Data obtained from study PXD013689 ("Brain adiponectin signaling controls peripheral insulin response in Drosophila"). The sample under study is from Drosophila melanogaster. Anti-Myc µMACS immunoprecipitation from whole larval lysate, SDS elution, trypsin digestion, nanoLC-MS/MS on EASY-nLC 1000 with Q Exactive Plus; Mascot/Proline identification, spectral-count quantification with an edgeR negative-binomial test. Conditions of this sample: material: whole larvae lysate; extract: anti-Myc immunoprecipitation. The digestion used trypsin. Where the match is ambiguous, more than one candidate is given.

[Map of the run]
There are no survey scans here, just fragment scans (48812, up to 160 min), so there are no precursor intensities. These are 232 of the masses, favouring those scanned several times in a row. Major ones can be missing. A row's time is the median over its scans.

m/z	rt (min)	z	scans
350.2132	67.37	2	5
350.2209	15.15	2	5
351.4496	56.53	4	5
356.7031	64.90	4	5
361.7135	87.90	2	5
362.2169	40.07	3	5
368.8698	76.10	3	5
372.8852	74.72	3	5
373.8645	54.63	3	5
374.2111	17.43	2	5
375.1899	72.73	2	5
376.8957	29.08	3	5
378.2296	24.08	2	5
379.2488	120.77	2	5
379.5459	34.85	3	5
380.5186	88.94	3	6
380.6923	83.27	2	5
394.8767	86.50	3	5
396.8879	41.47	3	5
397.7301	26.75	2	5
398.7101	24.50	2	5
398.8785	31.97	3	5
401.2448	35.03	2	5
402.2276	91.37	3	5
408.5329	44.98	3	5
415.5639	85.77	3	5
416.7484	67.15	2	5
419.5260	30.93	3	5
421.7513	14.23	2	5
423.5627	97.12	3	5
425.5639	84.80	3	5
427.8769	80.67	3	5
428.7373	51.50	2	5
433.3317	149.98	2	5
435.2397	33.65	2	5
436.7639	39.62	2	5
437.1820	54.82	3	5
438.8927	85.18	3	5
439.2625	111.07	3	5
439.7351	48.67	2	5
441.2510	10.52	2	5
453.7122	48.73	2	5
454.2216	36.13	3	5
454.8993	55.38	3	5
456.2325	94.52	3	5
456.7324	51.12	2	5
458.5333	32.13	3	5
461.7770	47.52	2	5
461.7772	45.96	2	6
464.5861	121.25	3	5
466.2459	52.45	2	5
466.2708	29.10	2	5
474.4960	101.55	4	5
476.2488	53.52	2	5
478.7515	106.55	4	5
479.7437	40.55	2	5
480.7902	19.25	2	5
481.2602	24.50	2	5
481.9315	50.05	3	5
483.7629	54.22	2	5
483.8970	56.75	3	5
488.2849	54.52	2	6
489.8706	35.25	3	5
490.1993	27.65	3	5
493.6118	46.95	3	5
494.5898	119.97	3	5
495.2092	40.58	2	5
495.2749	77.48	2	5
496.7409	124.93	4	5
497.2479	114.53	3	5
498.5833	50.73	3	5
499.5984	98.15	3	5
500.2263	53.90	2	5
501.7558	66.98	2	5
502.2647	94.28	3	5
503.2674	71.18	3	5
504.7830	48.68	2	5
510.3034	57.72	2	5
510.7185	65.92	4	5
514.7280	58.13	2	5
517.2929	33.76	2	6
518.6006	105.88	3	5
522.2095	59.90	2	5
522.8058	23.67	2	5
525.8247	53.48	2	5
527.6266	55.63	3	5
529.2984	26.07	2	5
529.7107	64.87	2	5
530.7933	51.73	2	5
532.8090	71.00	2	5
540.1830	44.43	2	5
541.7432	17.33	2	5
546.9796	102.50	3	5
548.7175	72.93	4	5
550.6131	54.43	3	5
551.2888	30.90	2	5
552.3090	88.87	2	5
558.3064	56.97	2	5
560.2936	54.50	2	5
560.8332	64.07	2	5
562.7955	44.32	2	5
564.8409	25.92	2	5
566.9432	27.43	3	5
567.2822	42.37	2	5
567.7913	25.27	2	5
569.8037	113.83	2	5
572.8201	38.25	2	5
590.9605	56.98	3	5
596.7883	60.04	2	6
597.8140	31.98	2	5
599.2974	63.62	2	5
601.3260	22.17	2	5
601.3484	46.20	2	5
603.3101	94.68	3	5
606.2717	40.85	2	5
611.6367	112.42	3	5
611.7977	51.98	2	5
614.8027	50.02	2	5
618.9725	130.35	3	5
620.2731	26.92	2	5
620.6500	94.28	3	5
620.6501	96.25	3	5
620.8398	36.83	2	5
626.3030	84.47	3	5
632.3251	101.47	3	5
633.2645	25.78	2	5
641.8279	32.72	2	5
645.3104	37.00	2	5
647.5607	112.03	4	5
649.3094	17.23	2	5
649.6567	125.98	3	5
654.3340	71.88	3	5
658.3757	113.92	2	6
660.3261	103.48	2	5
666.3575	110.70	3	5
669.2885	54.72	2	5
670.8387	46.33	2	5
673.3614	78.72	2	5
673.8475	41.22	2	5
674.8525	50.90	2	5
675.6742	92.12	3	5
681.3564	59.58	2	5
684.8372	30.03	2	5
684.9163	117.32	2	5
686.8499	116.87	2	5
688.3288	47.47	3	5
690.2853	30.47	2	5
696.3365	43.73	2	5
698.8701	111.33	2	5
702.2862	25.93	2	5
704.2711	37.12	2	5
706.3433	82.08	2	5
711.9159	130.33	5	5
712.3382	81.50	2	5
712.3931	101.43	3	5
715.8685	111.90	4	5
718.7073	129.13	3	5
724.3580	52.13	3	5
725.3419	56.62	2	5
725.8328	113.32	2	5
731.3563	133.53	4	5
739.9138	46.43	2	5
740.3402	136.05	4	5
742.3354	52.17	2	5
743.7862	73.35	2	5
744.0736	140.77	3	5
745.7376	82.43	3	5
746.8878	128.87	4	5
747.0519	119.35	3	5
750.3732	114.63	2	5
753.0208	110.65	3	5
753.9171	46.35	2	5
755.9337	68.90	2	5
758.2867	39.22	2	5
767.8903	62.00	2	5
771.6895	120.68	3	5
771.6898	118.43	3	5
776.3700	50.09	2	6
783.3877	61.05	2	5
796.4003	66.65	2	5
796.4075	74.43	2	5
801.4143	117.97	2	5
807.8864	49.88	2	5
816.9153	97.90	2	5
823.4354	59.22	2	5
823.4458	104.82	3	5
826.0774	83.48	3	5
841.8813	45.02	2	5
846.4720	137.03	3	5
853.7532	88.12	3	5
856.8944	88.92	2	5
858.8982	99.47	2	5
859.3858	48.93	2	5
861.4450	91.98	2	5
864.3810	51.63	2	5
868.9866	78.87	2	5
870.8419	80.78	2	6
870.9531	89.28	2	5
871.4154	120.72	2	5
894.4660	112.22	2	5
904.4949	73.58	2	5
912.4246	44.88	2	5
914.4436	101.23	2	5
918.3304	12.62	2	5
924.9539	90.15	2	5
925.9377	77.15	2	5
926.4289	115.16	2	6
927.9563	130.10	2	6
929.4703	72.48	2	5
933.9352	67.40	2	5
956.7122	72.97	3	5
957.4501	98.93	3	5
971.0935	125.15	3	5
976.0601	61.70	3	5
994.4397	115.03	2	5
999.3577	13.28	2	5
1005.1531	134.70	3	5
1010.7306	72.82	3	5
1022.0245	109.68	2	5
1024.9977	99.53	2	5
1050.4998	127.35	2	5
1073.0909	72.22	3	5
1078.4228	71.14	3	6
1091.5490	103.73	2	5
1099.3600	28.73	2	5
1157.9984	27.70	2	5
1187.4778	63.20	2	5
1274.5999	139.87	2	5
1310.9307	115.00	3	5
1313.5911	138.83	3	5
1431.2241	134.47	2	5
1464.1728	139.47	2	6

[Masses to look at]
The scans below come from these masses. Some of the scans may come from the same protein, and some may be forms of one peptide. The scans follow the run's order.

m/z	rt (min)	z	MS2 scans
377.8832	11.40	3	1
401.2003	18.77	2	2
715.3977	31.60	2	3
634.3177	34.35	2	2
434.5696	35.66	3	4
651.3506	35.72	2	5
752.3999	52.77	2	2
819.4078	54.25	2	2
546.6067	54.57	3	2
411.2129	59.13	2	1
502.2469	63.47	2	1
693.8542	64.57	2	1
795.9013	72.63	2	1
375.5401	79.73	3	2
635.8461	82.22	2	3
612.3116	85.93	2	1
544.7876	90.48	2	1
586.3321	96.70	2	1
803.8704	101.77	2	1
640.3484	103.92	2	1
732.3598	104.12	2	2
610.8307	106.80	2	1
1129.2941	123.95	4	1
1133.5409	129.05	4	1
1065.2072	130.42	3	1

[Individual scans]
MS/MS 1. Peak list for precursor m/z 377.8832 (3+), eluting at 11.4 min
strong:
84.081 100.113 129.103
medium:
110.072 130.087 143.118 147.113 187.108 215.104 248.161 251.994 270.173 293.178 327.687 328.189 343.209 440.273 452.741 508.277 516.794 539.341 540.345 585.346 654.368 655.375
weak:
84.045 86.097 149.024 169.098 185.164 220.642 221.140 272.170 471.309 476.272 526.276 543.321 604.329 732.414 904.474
Peak assignments: 147.11 (y1), 248.16 (y2), 476.27 (y4), 604.33 (y5), 904.47 (y8), 452.74 (y8 2+), 516.79 (y9 2+), 129.10 (y1-H2O), 130.09 (y1-NH3), 508.28 (y9-NH3 2+), 84.05 (Imm-E-H2O), 84.08 (Imm-K-NH3)
Assignment: VKGDKQEVTK
Chance of being right: 99%
Next best: none
Source protein: Titin (sls, Q9I7U4)

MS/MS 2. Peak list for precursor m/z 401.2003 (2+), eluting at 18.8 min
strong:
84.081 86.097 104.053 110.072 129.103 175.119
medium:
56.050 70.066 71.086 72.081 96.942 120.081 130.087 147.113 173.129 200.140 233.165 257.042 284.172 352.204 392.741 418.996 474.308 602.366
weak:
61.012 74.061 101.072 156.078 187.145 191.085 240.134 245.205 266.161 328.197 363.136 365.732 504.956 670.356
Peak assignments: 147.11 (y1), 284.17 (y2), 670.36 (y6), 129.10 (y1-H2O), 130.09 (y1-NH3), 266.16 (y2-H2O), 191.09 (a2), 84.08 (Imm-K-NH3), 86.10 (Imm-L/I), 104.05 (Imm-M), 110.07 (Imm-H)
Assignment: MSDAIHK
Chance of being right: 60%
Next best: none
Source protein: ATP-citrate synthase (Q6AWP8), if the peptide is right

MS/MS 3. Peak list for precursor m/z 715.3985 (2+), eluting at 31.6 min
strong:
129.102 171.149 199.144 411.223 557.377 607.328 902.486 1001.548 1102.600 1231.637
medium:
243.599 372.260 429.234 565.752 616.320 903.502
Peak assignments: 372.26 (y3), 557.38 (y5), 902.49 (y8), 1001.55 (y9), 1102.60 (y10), 1231.64 (y11), 616.32 (y11 2+), 199.14 (b2), 429.23 (b4), 129.10 (y1-H2O), 607.33 (y11-H2O 2+), 411.22 (b4-H2O), 171.15 (a2)
Assignment: VVETVTEDGKPKK
Chance of being right: 99%
Next best: none
Source protein: Titin (sls, Q9I7U4)

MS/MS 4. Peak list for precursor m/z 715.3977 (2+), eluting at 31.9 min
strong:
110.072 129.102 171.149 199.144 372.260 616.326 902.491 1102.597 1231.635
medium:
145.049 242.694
Same precursor as scan 3 and at about the same time. Shared peaks include scan 3's b2, y3, y8, y10, y11 and y11 2+.
Peak assignments: 372.26 (y3), 902.49 (y8), 1102.60 (y10), 1231.64 (y11), 616.33 (y11 2+), 199.14 (b2), 129.10 (y1-H2O), 171.15 (a2)
Assignment: VVETVTEDGKPKK
Chance of being right: 90%
Next best: none
Source protein: Titin (sls, Q9I7U4)

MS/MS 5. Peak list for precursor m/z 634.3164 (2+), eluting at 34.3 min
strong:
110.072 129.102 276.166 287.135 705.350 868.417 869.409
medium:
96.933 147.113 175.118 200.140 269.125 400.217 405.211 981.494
Peak assignments: 175.12 (y1), 276.17 (y2), 405.21 (y3), 705.35 (y6), 868.42 (y7), 981.49 (y8), 287.14 (b3), 400.22 (b4), 269.13 (b3-H2O)
Assignment: ATNLYGKDETR
Chance of being right: 99%
Next best: none
Source protein: Titin (sls, Q9I7U4)

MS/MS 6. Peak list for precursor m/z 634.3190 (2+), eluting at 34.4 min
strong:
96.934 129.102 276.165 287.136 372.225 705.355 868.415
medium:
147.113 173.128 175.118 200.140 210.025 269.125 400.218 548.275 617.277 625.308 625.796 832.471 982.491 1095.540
The same precursor as scan 5 and at about the same time. Shared peaks include scan 5's b3, b4, y1, y2, y6 and y7.
Peak assignments: 175.12 (y1), 276.17 (y2), 705.36 (y6), 868.42 (y7), 1095.54 (y9), 548.28 (y9 2+), 287.14 (b3), 400.22 (b4), 269.13 (b3-H2O), 372.23 (a4), 625.31 (prec-H2O 2+), 625.80 (prec-NH3 2+)
Assignment: ATNLYGKDETR
Chance of being right: 99%
Next best: none
Source protein: Titin (sls, Q9I7U4)

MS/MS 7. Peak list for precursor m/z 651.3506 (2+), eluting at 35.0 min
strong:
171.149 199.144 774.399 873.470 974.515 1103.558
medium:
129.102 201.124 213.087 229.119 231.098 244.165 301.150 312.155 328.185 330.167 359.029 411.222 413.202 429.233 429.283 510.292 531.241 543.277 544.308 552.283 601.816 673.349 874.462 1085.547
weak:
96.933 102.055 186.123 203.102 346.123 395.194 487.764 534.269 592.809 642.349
Against scan 4, this peptide measures about 128.09 Da lighter. The peaks in common include scan 4's b2. Shifted by that mass, divided by the ion's charge: scan 4's y3 to 244.17 (y2 here), y8 to 774.40 (y7 here), y10 to 974.52 (y9 here), y11 to 1103.56 (y10 here), y11 2+ to 552.28 (y10 2+ here).
Peak assignments: 244.17 (y2), 429.28 (y4), 544.31 (y5), 673.35 (y6), 774.40 (y7), 873.47 (y8), 974.52 (y9), 487.76 (y9 2+), 1103.56 (y10), 552.28 (y10 2+), 601.82 (y11 2+), 199.14 (b2), 328.19 (b3), 429.23 (b4), 129.10 (y1-H2O), 1085.55 (y10-H2O), 543.28 (y10-H2O 2+), 592.81 (y11-H2O 2+), 411.22 (b4-H2O), 510.29 (b5-H2O), 171.15 (a2), 642.35 (prec-H2O 2+), 186.12 (internal GK), 201.12 (internal TV), 203.10 (internal ET-CO), 213.09 (internal ET-H2O), 229.12 (internal VE), 231.10 (internal ET), 301.15 (internal DGK), 312.16 (internal VET-H2O), 330.17 (internal VET), 346.12 (internal TED), 102.06 (Imm-E)
Assignment: VVETVTEDGKPK
Chance of being right: 99%
Next best: none
Source protein: Titin (sls, Q9I7U4)

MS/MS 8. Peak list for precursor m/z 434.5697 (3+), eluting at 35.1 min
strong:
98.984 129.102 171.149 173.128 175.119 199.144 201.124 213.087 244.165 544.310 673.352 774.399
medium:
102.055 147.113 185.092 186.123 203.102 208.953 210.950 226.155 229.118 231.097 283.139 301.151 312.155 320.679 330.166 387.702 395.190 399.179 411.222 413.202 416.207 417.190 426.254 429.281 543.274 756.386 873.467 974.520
The same neutral mass as scan 7, in a different charge state and at about the same time. Recurring here: that scan's b2, y2, y4, y5, y6, y7, y8 and y9.
Peak assignments: 147.11 (y1), 244.17 (y2), 429.28 (y4), 544.31 (y5), 673.35 (y6), 774.40 (y7), 387.70 (y7 2+), 873.47 (y8), 974.52 (y9), 199.14 (b2), 129.10 (y1-H2O), 226.16 (y2-H2O), 756.39 (y7-H2O), 543.27 (y10-H2O 2+), 411.22 (b4-H2O), 171.15 (a2), 173.13 (internal TV-CO), 186.12 (internal GK), 201.12 (internal TV), 203.10 (internal ET-CO), 213.09 (internal ET-H2O), 229.12 (internal VE), 231.10 (internal ET), 301.15 (internal DGK), 312.16 (internal VET-H2O), 330.17 (internal VET), 102.06 (Imm-E)
Assignment: VVETVTEDGKPK
Chance of being right: 99%
Next best: none
Source protein: Titin (sls, Q9I7U4)

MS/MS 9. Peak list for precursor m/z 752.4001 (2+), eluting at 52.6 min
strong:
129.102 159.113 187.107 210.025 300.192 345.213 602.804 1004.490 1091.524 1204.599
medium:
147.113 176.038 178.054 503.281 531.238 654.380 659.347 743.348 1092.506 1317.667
Peak assignments: 147.11 (y1), 345.21 (y3), 503.28 (y5), 1004.49 (y9), 1091.52 (y10), 1204.60 (y11), 602.80 (y11 2+), 659.35 (y12 2+), 187.11 (b2), 300.19 (b3), 129.10 (y1-H2O), 159.11 (a2)
Assignment: SVILSEKEDGTPTK
Chance of being right: 99%
Next best: none
Source protein: Titin (sls, Q9I7U4)

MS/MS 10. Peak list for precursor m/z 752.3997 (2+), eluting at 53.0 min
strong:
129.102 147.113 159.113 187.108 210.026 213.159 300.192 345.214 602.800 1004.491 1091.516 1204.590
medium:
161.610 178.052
The same precursor as scan 9 and at about the same time. Recurring here: that scan's b2, b3, y1, y3, y9, y10 and y11 2+.
Peak assignments: 147.11 (y1), 345.21 (y3), 1004.49 (y9), 1091.52 (y10), 602.80 (y11 2+), 187.11 (b2), 300.19 (b3), 129.10 (y1-H2O), 159.11 (a2), 213.16 (internal VI)
Assignment: SVILSEKEDGTPTK
Chance of being right: 90%
Next best: none
Source protein: Titin (sls, Q9I7U4)

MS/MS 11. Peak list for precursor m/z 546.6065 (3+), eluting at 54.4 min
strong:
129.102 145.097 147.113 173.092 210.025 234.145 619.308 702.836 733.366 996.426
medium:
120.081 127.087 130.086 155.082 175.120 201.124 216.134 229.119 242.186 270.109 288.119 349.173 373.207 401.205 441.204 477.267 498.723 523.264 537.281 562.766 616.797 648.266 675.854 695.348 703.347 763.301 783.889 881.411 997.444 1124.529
Peak assignments: 147.11 (y1), 234.15 (y2), 349.17 (y3), 477.27 (y4), 695.35 (y6), 881.41 (y8), 441.20 (y8 2+), 996.43 (y9), 498.72 (y9 2+), 1124.53 (y10), 562.77 (y10 2+), 619.31 (y11 2+), 675.85 (y12 2+), 733.37 (y13 2+), 783.89 (y14 2+), 173.09 (b2), 288.12 (b3), 401.21 (b4), 702.84 (b13 2+), 129.10 (y1-H2O), 130.09 (y1-NH3), 216.13 (y2-H2O), 155.08 (b2-H2O), 270.11 (b3-H2O), 145.10 (a2), 373.21 (a4), 201.12 (internal DI-CO), 229.12 (internal DI), 242.19 (internal LK)
Assignment: ATDILKN[Deamidated]GESMKDSK
Chance of being right: 99%
Next best: none
Source protein: Eukaryotic translation initiation factor 3 subunit E (eIF3e, O77410)

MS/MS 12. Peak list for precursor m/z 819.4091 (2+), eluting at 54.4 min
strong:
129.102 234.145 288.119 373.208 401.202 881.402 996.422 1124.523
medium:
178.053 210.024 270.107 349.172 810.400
Same neutral mass as scan 11, in a different charge state and at about the same time. Shared peaks include scan 11's b3, b4, y2, y3, y8, y9 and y10.
Peak assignments: 234.15 (y2), 349.17 (y3), 881.40 (y8), 996.42 (y9), 1124.52 (y10), 288.12 (b3), 401.20 (b4), 129.10 (y1-H2O), 270.11 (b3-H2O), 373.21 (a4), 810.40 (prec-H2O 2+)
Assignment: ATDILKN[Deamidated]GESMKDSK
Chance of being right: 90%
Next best: none
Source protein: Eukaryotic translation initiation factor 3 subunit E (eIF3e, O77410)

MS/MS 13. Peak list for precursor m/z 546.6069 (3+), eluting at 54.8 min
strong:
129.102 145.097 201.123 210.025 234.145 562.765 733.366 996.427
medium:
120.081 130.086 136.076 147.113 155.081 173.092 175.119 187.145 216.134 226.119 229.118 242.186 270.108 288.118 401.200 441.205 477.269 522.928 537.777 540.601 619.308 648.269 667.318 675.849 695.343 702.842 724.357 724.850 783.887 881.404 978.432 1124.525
The same precursor as scan 11 and at about the same time. The peaks in common include scan 11's y8 2+, y9, y10, y10 2+, y11 2+, y12 2+, y13 2+ and y14 2+.
Peak assignments: 147.11 (y1), 234.15 (y2), 477.27 (y4), 695.34 (y6), 881.40 (y8), 441.21 (y8 2+), 996.43 (y9), 1124.53 (y10), 562.77 (y10 2+), 619.31 (y11 2+), 675.85 (y12 2+), 733.37 (y13 2+), 783.89 (y14 2+), 522.93 (y14 3+), 173.09 (b2), 288.12 (b3), 401.20 (b4), 702.84 (b13 2+), 129.10 (y1-H2O), 130.09 (y1-NH3), 216.13 (y2-H2O), 978.43 (y9-H2O), 724.36 (y13-H2O 2+), 724.85 (y13-NH3 2+), 155.08 (b2-H2O), 270.11 (b3-H2O), 145.10 (a2), 540.60 (prec-H2O 3+), 201.12 (internal DI-CO), 229.12 (internal DI), 242.19 (internal LK)
Assignment: ATDILKN[Deamidated]GESMKDSK
Chance of being right: 99%
Next best: none
Source protein: Eukaryotic translation initiation factor 3 subunit E (eIF3e, O77410)

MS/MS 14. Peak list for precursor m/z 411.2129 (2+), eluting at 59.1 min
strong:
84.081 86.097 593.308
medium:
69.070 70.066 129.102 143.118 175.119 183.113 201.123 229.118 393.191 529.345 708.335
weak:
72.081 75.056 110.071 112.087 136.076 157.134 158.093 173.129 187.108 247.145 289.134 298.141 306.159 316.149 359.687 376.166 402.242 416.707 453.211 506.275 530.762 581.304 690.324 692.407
Peak assignments: 175.12 (y1), 306.16 (y2), 393.19 (y3), 506.28 (y4), 593.31 (y5), 708.34 (y6), 229.12 (b2), 316.15 (b3), 158.09 (y1-NH3), 289.13 (y2-NH3), 376.17 (y3-NH3), 690.32 (y6-H2O), 298.14 (b3-H2O), 201.12 (a2), 86.10 (Imm-L/I), 112.09 (Imm-R-NH3)
Assignment: IDSLSMR
Chance of being right: 99%
Next best: none
Source protein: Eukaryotic translation initiation factor 3 subunit E (eIF3e, O77410)

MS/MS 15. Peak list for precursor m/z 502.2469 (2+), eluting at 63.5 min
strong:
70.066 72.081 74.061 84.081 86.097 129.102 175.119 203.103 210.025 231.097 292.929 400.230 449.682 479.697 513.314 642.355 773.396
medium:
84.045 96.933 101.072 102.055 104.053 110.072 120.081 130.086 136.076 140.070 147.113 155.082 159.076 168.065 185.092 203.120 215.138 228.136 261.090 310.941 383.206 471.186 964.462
Peak assignments: 175.12 (y1), 400.23 (y3), 513.31 (y4), 642.36 (y5), 773.40 (y6), 231.10 (b2), 383.21 (y3-NH3), 74.06 (a1), 203.10 (a2), 261.09 (internal EM), 70.07 (Imm-P), 84.05 (Imm-E-H2O), 86.10 (Imm-L/I), 101.07 (Imm-Q), 102.06 (Imm-E), 104.05 (Imm-M)
Assignment: TEMELPQR
Chance of being right: 99%
Next best: none
Source protein: Titin (sls, Q9I7U4)

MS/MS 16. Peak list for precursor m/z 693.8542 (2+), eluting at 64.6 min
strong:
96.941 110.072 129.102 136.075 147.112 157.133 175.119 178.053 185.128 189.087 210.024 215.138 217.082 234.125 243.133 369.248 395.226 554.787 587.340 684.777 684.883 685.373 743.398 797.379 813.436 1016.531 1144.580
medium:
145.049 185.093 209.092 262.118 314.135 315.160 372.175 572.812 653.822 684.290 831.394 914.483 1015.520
Peak assignments: 147.11 (y1), 587.34 (y5), 813.44 (y7), 914.48 (y8), 1015.52 (y9), 1144.58 (y10), 243.13 (b2), 372.18 (b3), 129.10 (y1-H2O), 215.14 (a2)
Assignment: IEETTPEPITEK
Chance of being right: 99%
Next best: none
Source protein: Titin (sls, Q9I7U4)

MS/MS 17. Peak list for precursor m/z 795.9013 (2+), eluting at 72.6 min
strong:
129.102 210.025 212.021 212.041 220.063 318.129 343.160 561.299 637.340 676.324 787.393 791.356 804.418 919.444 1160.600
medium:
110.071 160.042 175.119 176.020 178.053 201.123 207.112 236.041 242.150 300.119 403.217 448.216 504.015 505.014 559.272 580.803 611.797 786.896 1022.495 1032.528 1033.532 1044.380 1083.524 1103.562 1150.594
Peak assignments: 175.12 (y1), 561.30 (y5), 676.32 (y6), 791.36 (y7), 919.44 (y8), 1032.53 (y9), 1103.56 (y10), 1160.60 (y11), 580.80 (y11 2+), 637.34 (y12 2+), 318.13 (b3), 559.27 (b6), 300.12 (b3-H2O), 786.90 (prec-H2O 2+), 787.39 (prec-NH3 2+), 201.12 (internal LS), 242.15 (internal IGA), 1033.53 (y9 M+1)
Assignment: TTDIGAIKDN[Deamidated]GELSR
Chance of being right: 99%
Next best: none
Source protein: Titin (sls, Q9I7U4)

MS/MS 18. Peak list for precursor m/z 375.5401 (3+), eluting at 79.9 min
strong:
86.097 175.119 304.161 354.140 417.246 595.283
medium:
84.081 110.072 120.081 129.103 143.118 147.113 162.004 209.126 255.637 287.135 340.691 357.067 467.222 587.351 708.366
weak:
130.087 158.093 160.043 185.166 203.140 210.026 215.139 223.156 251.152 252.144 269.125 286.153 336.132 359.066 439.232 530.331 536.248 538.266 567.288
Peak assignments: 175.12 (y1), 304.16 (y2), 417.25 (y3), 209.13 (y3 2+), 530.33 (y4), 587.35 (y5), 354.14 (b3), 467.22 (b4), 538.27 (b5), 595.28 (b6), 708.37 (b7), 158.09 (y1-NH3), 286.15 (y2-H2O), 287.14 (y2-NH3), 336.13 (b3-H2O), 439.23 (a4), 567.29 (a6), 223.16 (internal HL-CO), 251.15 (internal HL), 86.10 (Imm-L/I), 110.07 (Imm-H)
Assignment: SEHLAGLIER
Chance of being right: 99%
Next best: none
Source protein: Eukaryotic translation initiation factor 3 subunit E (eIF3e, O77410)

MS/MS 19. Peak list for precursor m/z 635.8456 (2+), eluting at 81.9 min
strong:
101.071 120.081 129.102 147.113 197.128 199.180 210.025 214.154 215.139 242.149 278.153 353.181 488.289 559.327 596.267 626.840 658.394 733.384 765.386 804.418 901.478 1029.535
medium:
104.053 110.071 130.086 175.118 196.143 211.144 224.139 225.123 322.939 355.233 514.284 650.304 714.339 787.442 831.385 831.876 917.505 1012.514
Peak assignments: 147.11 (y1), 278.15 (y2), 488.29 (y4), 559.33 (y5), 658.39 (y6), 787.44 (y7), 901.48 (y8), 1029.54 (y9), 242.15 (b2), 129.10 (y1-H2O), 130.09 (y1-NH3), 1012.51 (y9-NH3), 224.14 (b2-H2O), 225.12 (b2-NH3), 353.18 (b3-NH3), 596.27 (b5-NH3), 765.39 (b7-H2O), 101.07 (a1), 214.15 (a2), 626.84 (prec-H2O 2+), 211.14 (internal PI), 104.05 (Imm-M)
Assignment: QLQNEVAPIMK
Chance of being right: 99%
Next best: none
Source protein: Eukaryotic translation initiation factor 3 subunit E (eIF3e, O77410)

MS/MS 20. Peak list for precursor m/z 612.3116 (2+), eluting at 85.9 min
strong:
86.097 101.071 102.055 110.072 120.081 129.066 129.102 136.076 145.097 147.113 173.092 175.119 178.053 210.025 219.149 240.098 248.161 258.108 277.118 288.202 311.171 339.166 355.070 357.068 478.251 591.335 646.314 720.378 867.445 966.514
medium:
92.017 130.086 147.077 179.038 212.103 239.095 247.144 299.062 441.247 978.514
Peak assignments: 147.11 (y1), 248.16 (y2), 478.25 (y4), 591.34 (y5), 720.38 (y6), 867.45 (y7), 966.51 (y8), 258.11 (b2), 129.10 (y1-H2O), 130.09 (y1-NH3), 240.10 (b2-H2O), 339.17 (b3-H2O), 102.06 (a1), 219.15 (internal VF-CO), 247.14 (internal VF), 277.12 (internal FE), 86.10 (Imm-L/I), 101.07 (Imm-Q), 120.08 (Imm-F)
Assignment: EQVFEITETK
Chance of being right: 99%
Next best: none
Source protein: Titin (sls, Q9I7U4)

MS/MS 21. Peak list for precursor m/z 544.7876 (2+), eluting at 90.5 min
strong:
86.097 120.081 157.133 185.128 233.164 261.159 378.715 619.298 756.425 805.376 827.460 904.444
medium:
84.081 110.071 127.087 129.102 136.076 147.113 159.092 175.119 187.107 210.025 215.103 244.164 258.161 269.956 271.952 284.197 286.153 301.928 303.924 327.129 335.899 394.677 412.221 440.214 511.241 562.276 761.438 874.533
Peak assignments: 175.12 (y1), 562.28 (y4), 619.30 (y5), 805.38 (y6), 904.44 (y7), 185.13 (b2), 284.20 (b3), 286.15 (y2-NH3), 394.68 (y6-NH3 2+), 157.13 (a2), 86.10 (Imm-L/I), 159.09 (Imm-W)
Assignment: AIVWGMQQR
Chance of being right: 99%
Next best: none
Source protein: ATP-citrate synthase (Q6AWP8)

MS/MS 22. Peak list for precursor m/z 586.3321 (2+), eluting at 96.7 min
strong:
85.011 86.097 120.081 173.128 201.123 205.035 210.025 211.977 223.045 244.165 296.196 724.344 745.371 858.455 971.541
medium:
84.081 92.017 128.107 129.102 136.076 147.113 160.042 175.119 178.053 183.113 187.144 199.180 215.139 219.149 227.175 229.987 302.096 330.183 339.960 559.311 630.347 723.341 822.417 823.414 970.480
Peak assignments: 147.11 (y1), 244.17 (y2), 559.31 (y5), 630.35 (y6), 745.37 (y7), 858.46 (y8), 971.54 (y9), 201.12 (b2), 129.10 (y1-H2O), 183.11 (b2-H2O), 296.20 (b3-H2O), 173.13 (a2), 187.14 (internal TI-CO), 199.18 (internal IL-CO), 215.14 (internal TI), 227.18 (internal IL), 84.08 (Imm-K-NH3), 86.10 (Imm-L/I)
Assignment: VTILDATDVPK
Chance of being right: 99%
Next best: none
Source protein: Titin (sls, Q9I7U4)

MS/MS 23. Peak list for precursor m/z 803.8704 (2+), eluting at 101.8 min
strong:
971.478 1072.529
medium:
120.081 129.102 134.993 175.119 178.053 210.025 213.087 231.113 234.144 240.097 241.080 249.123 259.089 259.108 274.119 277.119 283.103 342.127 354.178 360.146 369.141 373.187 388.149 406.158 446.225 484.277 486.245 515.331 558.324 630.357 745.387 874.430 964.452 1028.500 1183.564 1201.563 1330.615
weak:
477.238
Peak assignments: 175.12 (y1), 515.33 (y4), 630.36 (y5), 745.39 (y6), 874.43 (y7), 971.48 (y8), 486.25 (y8 2+), 1072.53 (y9), 1201.56 (y10), 1330.62 (y11), 277.12 (b2), 406.16 (b3), 477.24 (y8-H2O 2+), 1183.56 (y10-H2O), 259.11 (b2-H2O), 388.15 (b3-H2O), 249.12 (a2), 120.08 (Imm-F)
Assignment: EFEETPEDDLNLR
Chance of being right: 90%
Next best: none
Source protein: Titin (sls, Q9I7U4)

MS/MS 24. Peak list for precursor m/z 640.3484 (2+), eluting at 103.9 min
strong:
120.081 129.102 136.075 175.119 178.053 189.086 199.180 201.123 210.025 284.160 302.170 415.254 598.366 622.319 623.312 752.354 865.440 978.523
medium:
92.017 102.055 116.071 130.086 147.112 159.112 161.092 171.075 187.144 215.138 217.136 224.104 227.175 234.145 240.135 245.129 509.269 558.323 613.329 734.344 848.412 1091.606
Peak assignments: 147.11 (y1), 234.15 (y2), 509.27 (y4), 623.31 (y5), 752.35 (y6), 865.44 (y7), 978.52 (y8), 1091.61 (y9), 189.09 (b2), 302.17 (b3), 415.25 (b4), 129.10 (y1-H2O), 130.09 (y1-NH3), 734.34 (y6-H2O), 848.41 (y7-NH3), 171.08 (b2-H2O), 284.16 (b3-H2O), 161.09 (a2), 187.14 (internal TL-CO), 199.18 (internal LL-CO), 215.14 (internal TL), 227.18 (internal LL), 102.06 (Imm-E), 120.08 (Imm-F)
Assignment: STLLIENFQSK
Chance of being right: 99%
Next best: none
Source protein: Titin (sls, Q9I7U4)

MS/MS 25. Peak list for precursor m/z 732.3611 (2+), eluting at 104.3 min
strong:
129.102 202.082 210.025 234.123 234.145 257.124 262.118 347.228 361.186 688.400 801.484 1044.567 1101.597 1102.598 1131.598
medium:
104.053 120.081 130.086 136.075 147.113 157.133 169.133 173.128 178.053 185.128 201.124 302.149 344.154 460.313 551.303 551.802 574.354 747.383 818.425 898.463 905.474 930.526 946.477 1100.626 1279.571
Peak assignments: 147.11 (y1), 234.15 (y2), 347.23 (y3), 460.31 (y4), 574.35 (y5), 688.40 (y6), 801.48 (y7), 930.53 (y8), 1044.57 (y9), 1131.60 (y10), 202.08 (b3), 129.10 (y1-H2O), 130.09 (y1-NH3), 104.05 (Imm-M)
Assignment: SGGMSNELNNIISK
Chance of being right: 99%
Next best: none
Source protein: ATP-citrate synthase (Q6AWP8)

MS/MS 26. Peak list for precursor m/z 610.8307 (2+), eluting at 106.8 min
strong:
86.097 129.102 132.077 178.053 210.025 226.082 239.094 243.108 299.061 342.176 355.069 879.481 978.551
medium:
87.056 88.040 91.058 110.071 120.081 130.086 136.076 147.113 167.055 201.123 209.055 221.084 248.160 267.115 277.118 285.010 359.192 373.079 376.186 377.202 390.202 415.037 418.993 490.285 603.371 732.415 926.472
Peak assignments: 147.11 (y1), 248.16 (y2), 377.20 (y3), 490.29 (y4), 603.37 (y5), 732.42 (y6), 879.48 (y7), 978.55 (y8), 243.11 (b2), 342.18 (b3), 129.10 (y1-H2O), 130.09 (y1-NH3), 359.19 (y3-H2O), 226.08 (b2-NH3), 87.06 (a1), 277.12 (internal FE), 376.19 (internal VFE), 390.20 (internal FEI), 86.10 (Imm-L/I), 120.08 (Imm-F)
Assignment: NQVFEIIETK
Chance of being right: 99%
Next best: none
Source protein: Titin (sls, Q9I7U4)

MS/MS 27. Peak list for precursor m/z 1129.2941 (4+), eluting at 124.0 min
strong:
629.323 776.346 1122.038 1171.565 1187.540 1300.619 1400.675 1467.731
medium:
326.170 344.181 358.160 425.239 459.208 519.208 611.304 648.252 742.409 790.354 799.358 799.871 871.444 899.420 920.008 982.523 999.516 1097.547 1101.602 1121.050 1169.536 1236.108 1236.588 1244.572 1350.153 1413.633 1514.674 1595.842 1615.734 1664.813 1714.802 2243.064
Peak assignments: 629.32 (y5), 742.41 (y6), 871.44 (y7), 999.52 (y8), 1467.73 (y12), 1595.84 (y13), 2243.06 (y18), 1122.04 (y18 2+), 1171.57 (y19 2+), 1236.11 (y20 2+), 1300.62 (y21 2+), 1350.15 (y22 2+), 1400.68 (y23 2+), 344.18 (b3), 1187.54 (b10), 1413.63 (b12), 1514.67 (b13), 1615.73 (b14), 1714.80 (b15), 326.17 (b3-H2O), 425.24 (b4-H2O), 1169.54 (b10-H2O), 799.36 (b14-H2O 2+), 899.42 (b16-H2O 2+), 358.16 (internal VEE), 459.21 (internal ETVE), 519.21 (internal PYEE), 648.25 (internal PYEEE), 776.35 (internal PYEEEK)
Assignment: IETVEEDDKQPETTVTVEEVPYEEEKPEEIQELPEEVR
Chance of being right: 90%
Next best: none
Source protein: Titin (sls, Q9I7U4)

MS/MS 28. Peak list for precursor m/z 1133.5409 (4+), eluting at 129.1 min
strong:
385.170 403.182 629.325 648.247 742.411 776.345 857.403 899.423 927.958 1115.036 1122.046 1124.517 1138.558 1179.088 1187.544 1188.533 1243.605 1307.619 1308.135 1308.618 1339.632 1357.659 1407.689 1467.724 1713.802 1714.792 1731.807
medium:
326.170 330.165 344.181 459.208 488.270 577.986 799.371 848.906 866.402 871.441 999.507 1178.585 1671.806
Peak assignments: 629.33 (y5), 742.41 (y6), 871.44 (y7), 999.51 (y8), 1308.62 (y21 2+), 344.18 (b3), 1187.54 (b10), 1714.79 (b15), 326.17 (b3-H2O), 799.37 (b14-H2O 2+), 848.91 (b15-H2O 2+), 899.42 (b16-H2O 2+), 330.17 (internal ETV), 459.21 (internal ETVE), 648.25 (internal PYEEE), 776.35 (internal PYEEEK)
Assignment: IETVEEDDKQPETTVTVEEVPYEEEKLEEIQELPEEVR with an M+1 precursor
Chance of being right: 35%
Next best: IETVEEDDKQ[Deamidated]PETTVTVEEVPYEEEKLEEIQELPEEVR, 15%
Source protein: Titin (sls, Q9I7U4), if the peptide is right

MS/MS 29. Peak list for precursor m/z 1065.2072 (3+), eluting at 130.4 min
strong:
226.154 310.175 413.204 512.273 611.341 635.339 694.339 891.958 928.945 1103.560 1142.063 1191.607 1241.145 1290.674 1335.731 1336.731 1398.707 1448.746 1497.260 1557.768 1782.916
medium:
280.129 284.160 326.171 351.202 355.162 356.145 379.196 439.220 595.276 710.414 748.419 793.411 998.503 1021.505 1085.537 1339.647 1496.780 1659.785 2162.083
Peak assignments: 310.18 (y2), 439.22 (y3), 635.34 (y5), 748.42 (y6), 1103.56 (y9), 1557.77 (y13), 1782.92 (y15), 891.96 (y15 2+), 1085.54 (y18 2+), 1142.06 (y19 2+), 1191.61 (y20 2+), 1241.15 (y21 2+), 1290.67 (y22 2+), 1398.71 (y24 2+), 1496.78 (y26 2+), 280.13 (b3-H2O), 379.20 (b4-H2O), 595.28 (b6-H2O), 694.34 (b7-H2O), 793.41 (b8-H2O), 226.15 (internal PK), 284.16 (internal PVS), 326.17 (internal EVP), 356.15 (internal EEP), 413.20 (internal PVSE), 512.27 (internal PVSEV), 611.34 (internal PVSEVV)
Assignment: EAPVSEVVVIEEEPKPEEVPEEIPVEYK with an M+1 precursor
Chance of being right: 99%
Next best: none
Source protein: Titin (sls, Q9I7U4)

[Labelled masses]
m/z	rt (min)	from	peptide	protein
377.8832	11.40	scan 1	VKGDKQEVTK	sls
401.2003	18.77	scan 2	MSDAIHK (uncertain)	ATP-citrate synthase (Q6AWP8), if the peptide is right
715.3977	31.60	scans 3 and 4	VVETVTEDGKPKK	sls
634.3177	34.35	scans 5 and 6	ATNLYGKDETR	sls
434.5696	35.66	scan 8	VVETVTEDGKPK	sls
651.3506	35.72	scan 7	VVETVTEDGKPK	sls
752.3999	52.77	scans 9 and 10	SVILSEKEDGTPTK	sls
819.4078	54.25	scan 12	ATDILKN[Deamidated]GESMKDSK	eIF3e
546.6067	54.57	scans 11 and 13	ATDILKN[Deamidated]GESMKDSK	eIF3e
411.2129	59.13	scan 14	IDSLSMR	eIF3e
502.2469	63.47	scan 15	TEMELPQR	sls
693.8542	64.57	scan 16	IEETTPEPITEK	sls
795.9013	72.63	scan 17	TTDIGAIKDN[Deamidated]GELSR	sls
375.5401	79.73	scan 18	SEHLAGLIER	eIF3e
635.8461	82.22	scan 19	QLQNEVAPIMK	eIF3e
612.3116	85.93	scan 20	EQVFEITETK	sls
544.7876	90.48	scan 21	AIVWGMQQR	ATP-citrate synthase (Q6AWP8)
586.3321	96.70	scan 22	VTILDATDVPK	sls
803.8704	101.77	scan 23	EFEETPEDDLNLR	sls
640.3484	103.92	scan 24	STLLIENFQSK	sls
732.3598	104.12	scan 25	SGGMSNELNNIISK	ATP-citrate synthase (Q6AWP8)
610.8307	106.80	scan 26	NQVFEIIETK	sls
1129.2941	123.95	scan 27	IETVEEDDKQPETTVTVEEVPYEEEKPEEIQELPEEVR	sls
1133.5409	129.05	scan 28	IETVEEDDKQPETTVTVEEVPYEEEKLEEIQELPEEVR with an M+1 precursor (only a guess)	sls, if the peptide is right
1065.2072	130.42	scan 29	EAPVSEVVVIEEEPKPEEVPEEIPVEYK with an M+1 precursor	sls

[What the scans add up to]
- Scans 1, 3, 4, 5, 6, 7, 8, 9, 10, 15, 16, 17, 20, 22, 23, 24, 26, 27 and 29: 15 peptides of Titin (sls, Q9I7U4). These scans cover residues 4031-4041, 6896-6906, 9377-9389, 9400-9447, 11452-11465, 11881-11888, 12174-12186, 12775-12786, 13023-13032, 13258-13267, 14853-14863, 14907-14921 and 15235-15262 of its 18141 residues. Scan 28 may belong here too.
- Scans 11, 12, 13, 14, 18 and 19: 4 peptides of Eukaryotic translation initiation factor 3 subunit E (eIF3e, O77410). These scans cover residues 84-109 and 402-418 of its 435 residues.
- Scans 21 and 25: 2 peptides of ATP-citrate synthase (Q6AWP8). These scans cover residues 511-519 and 675-688 of its 1112 residues. Scan 2 may belong here too.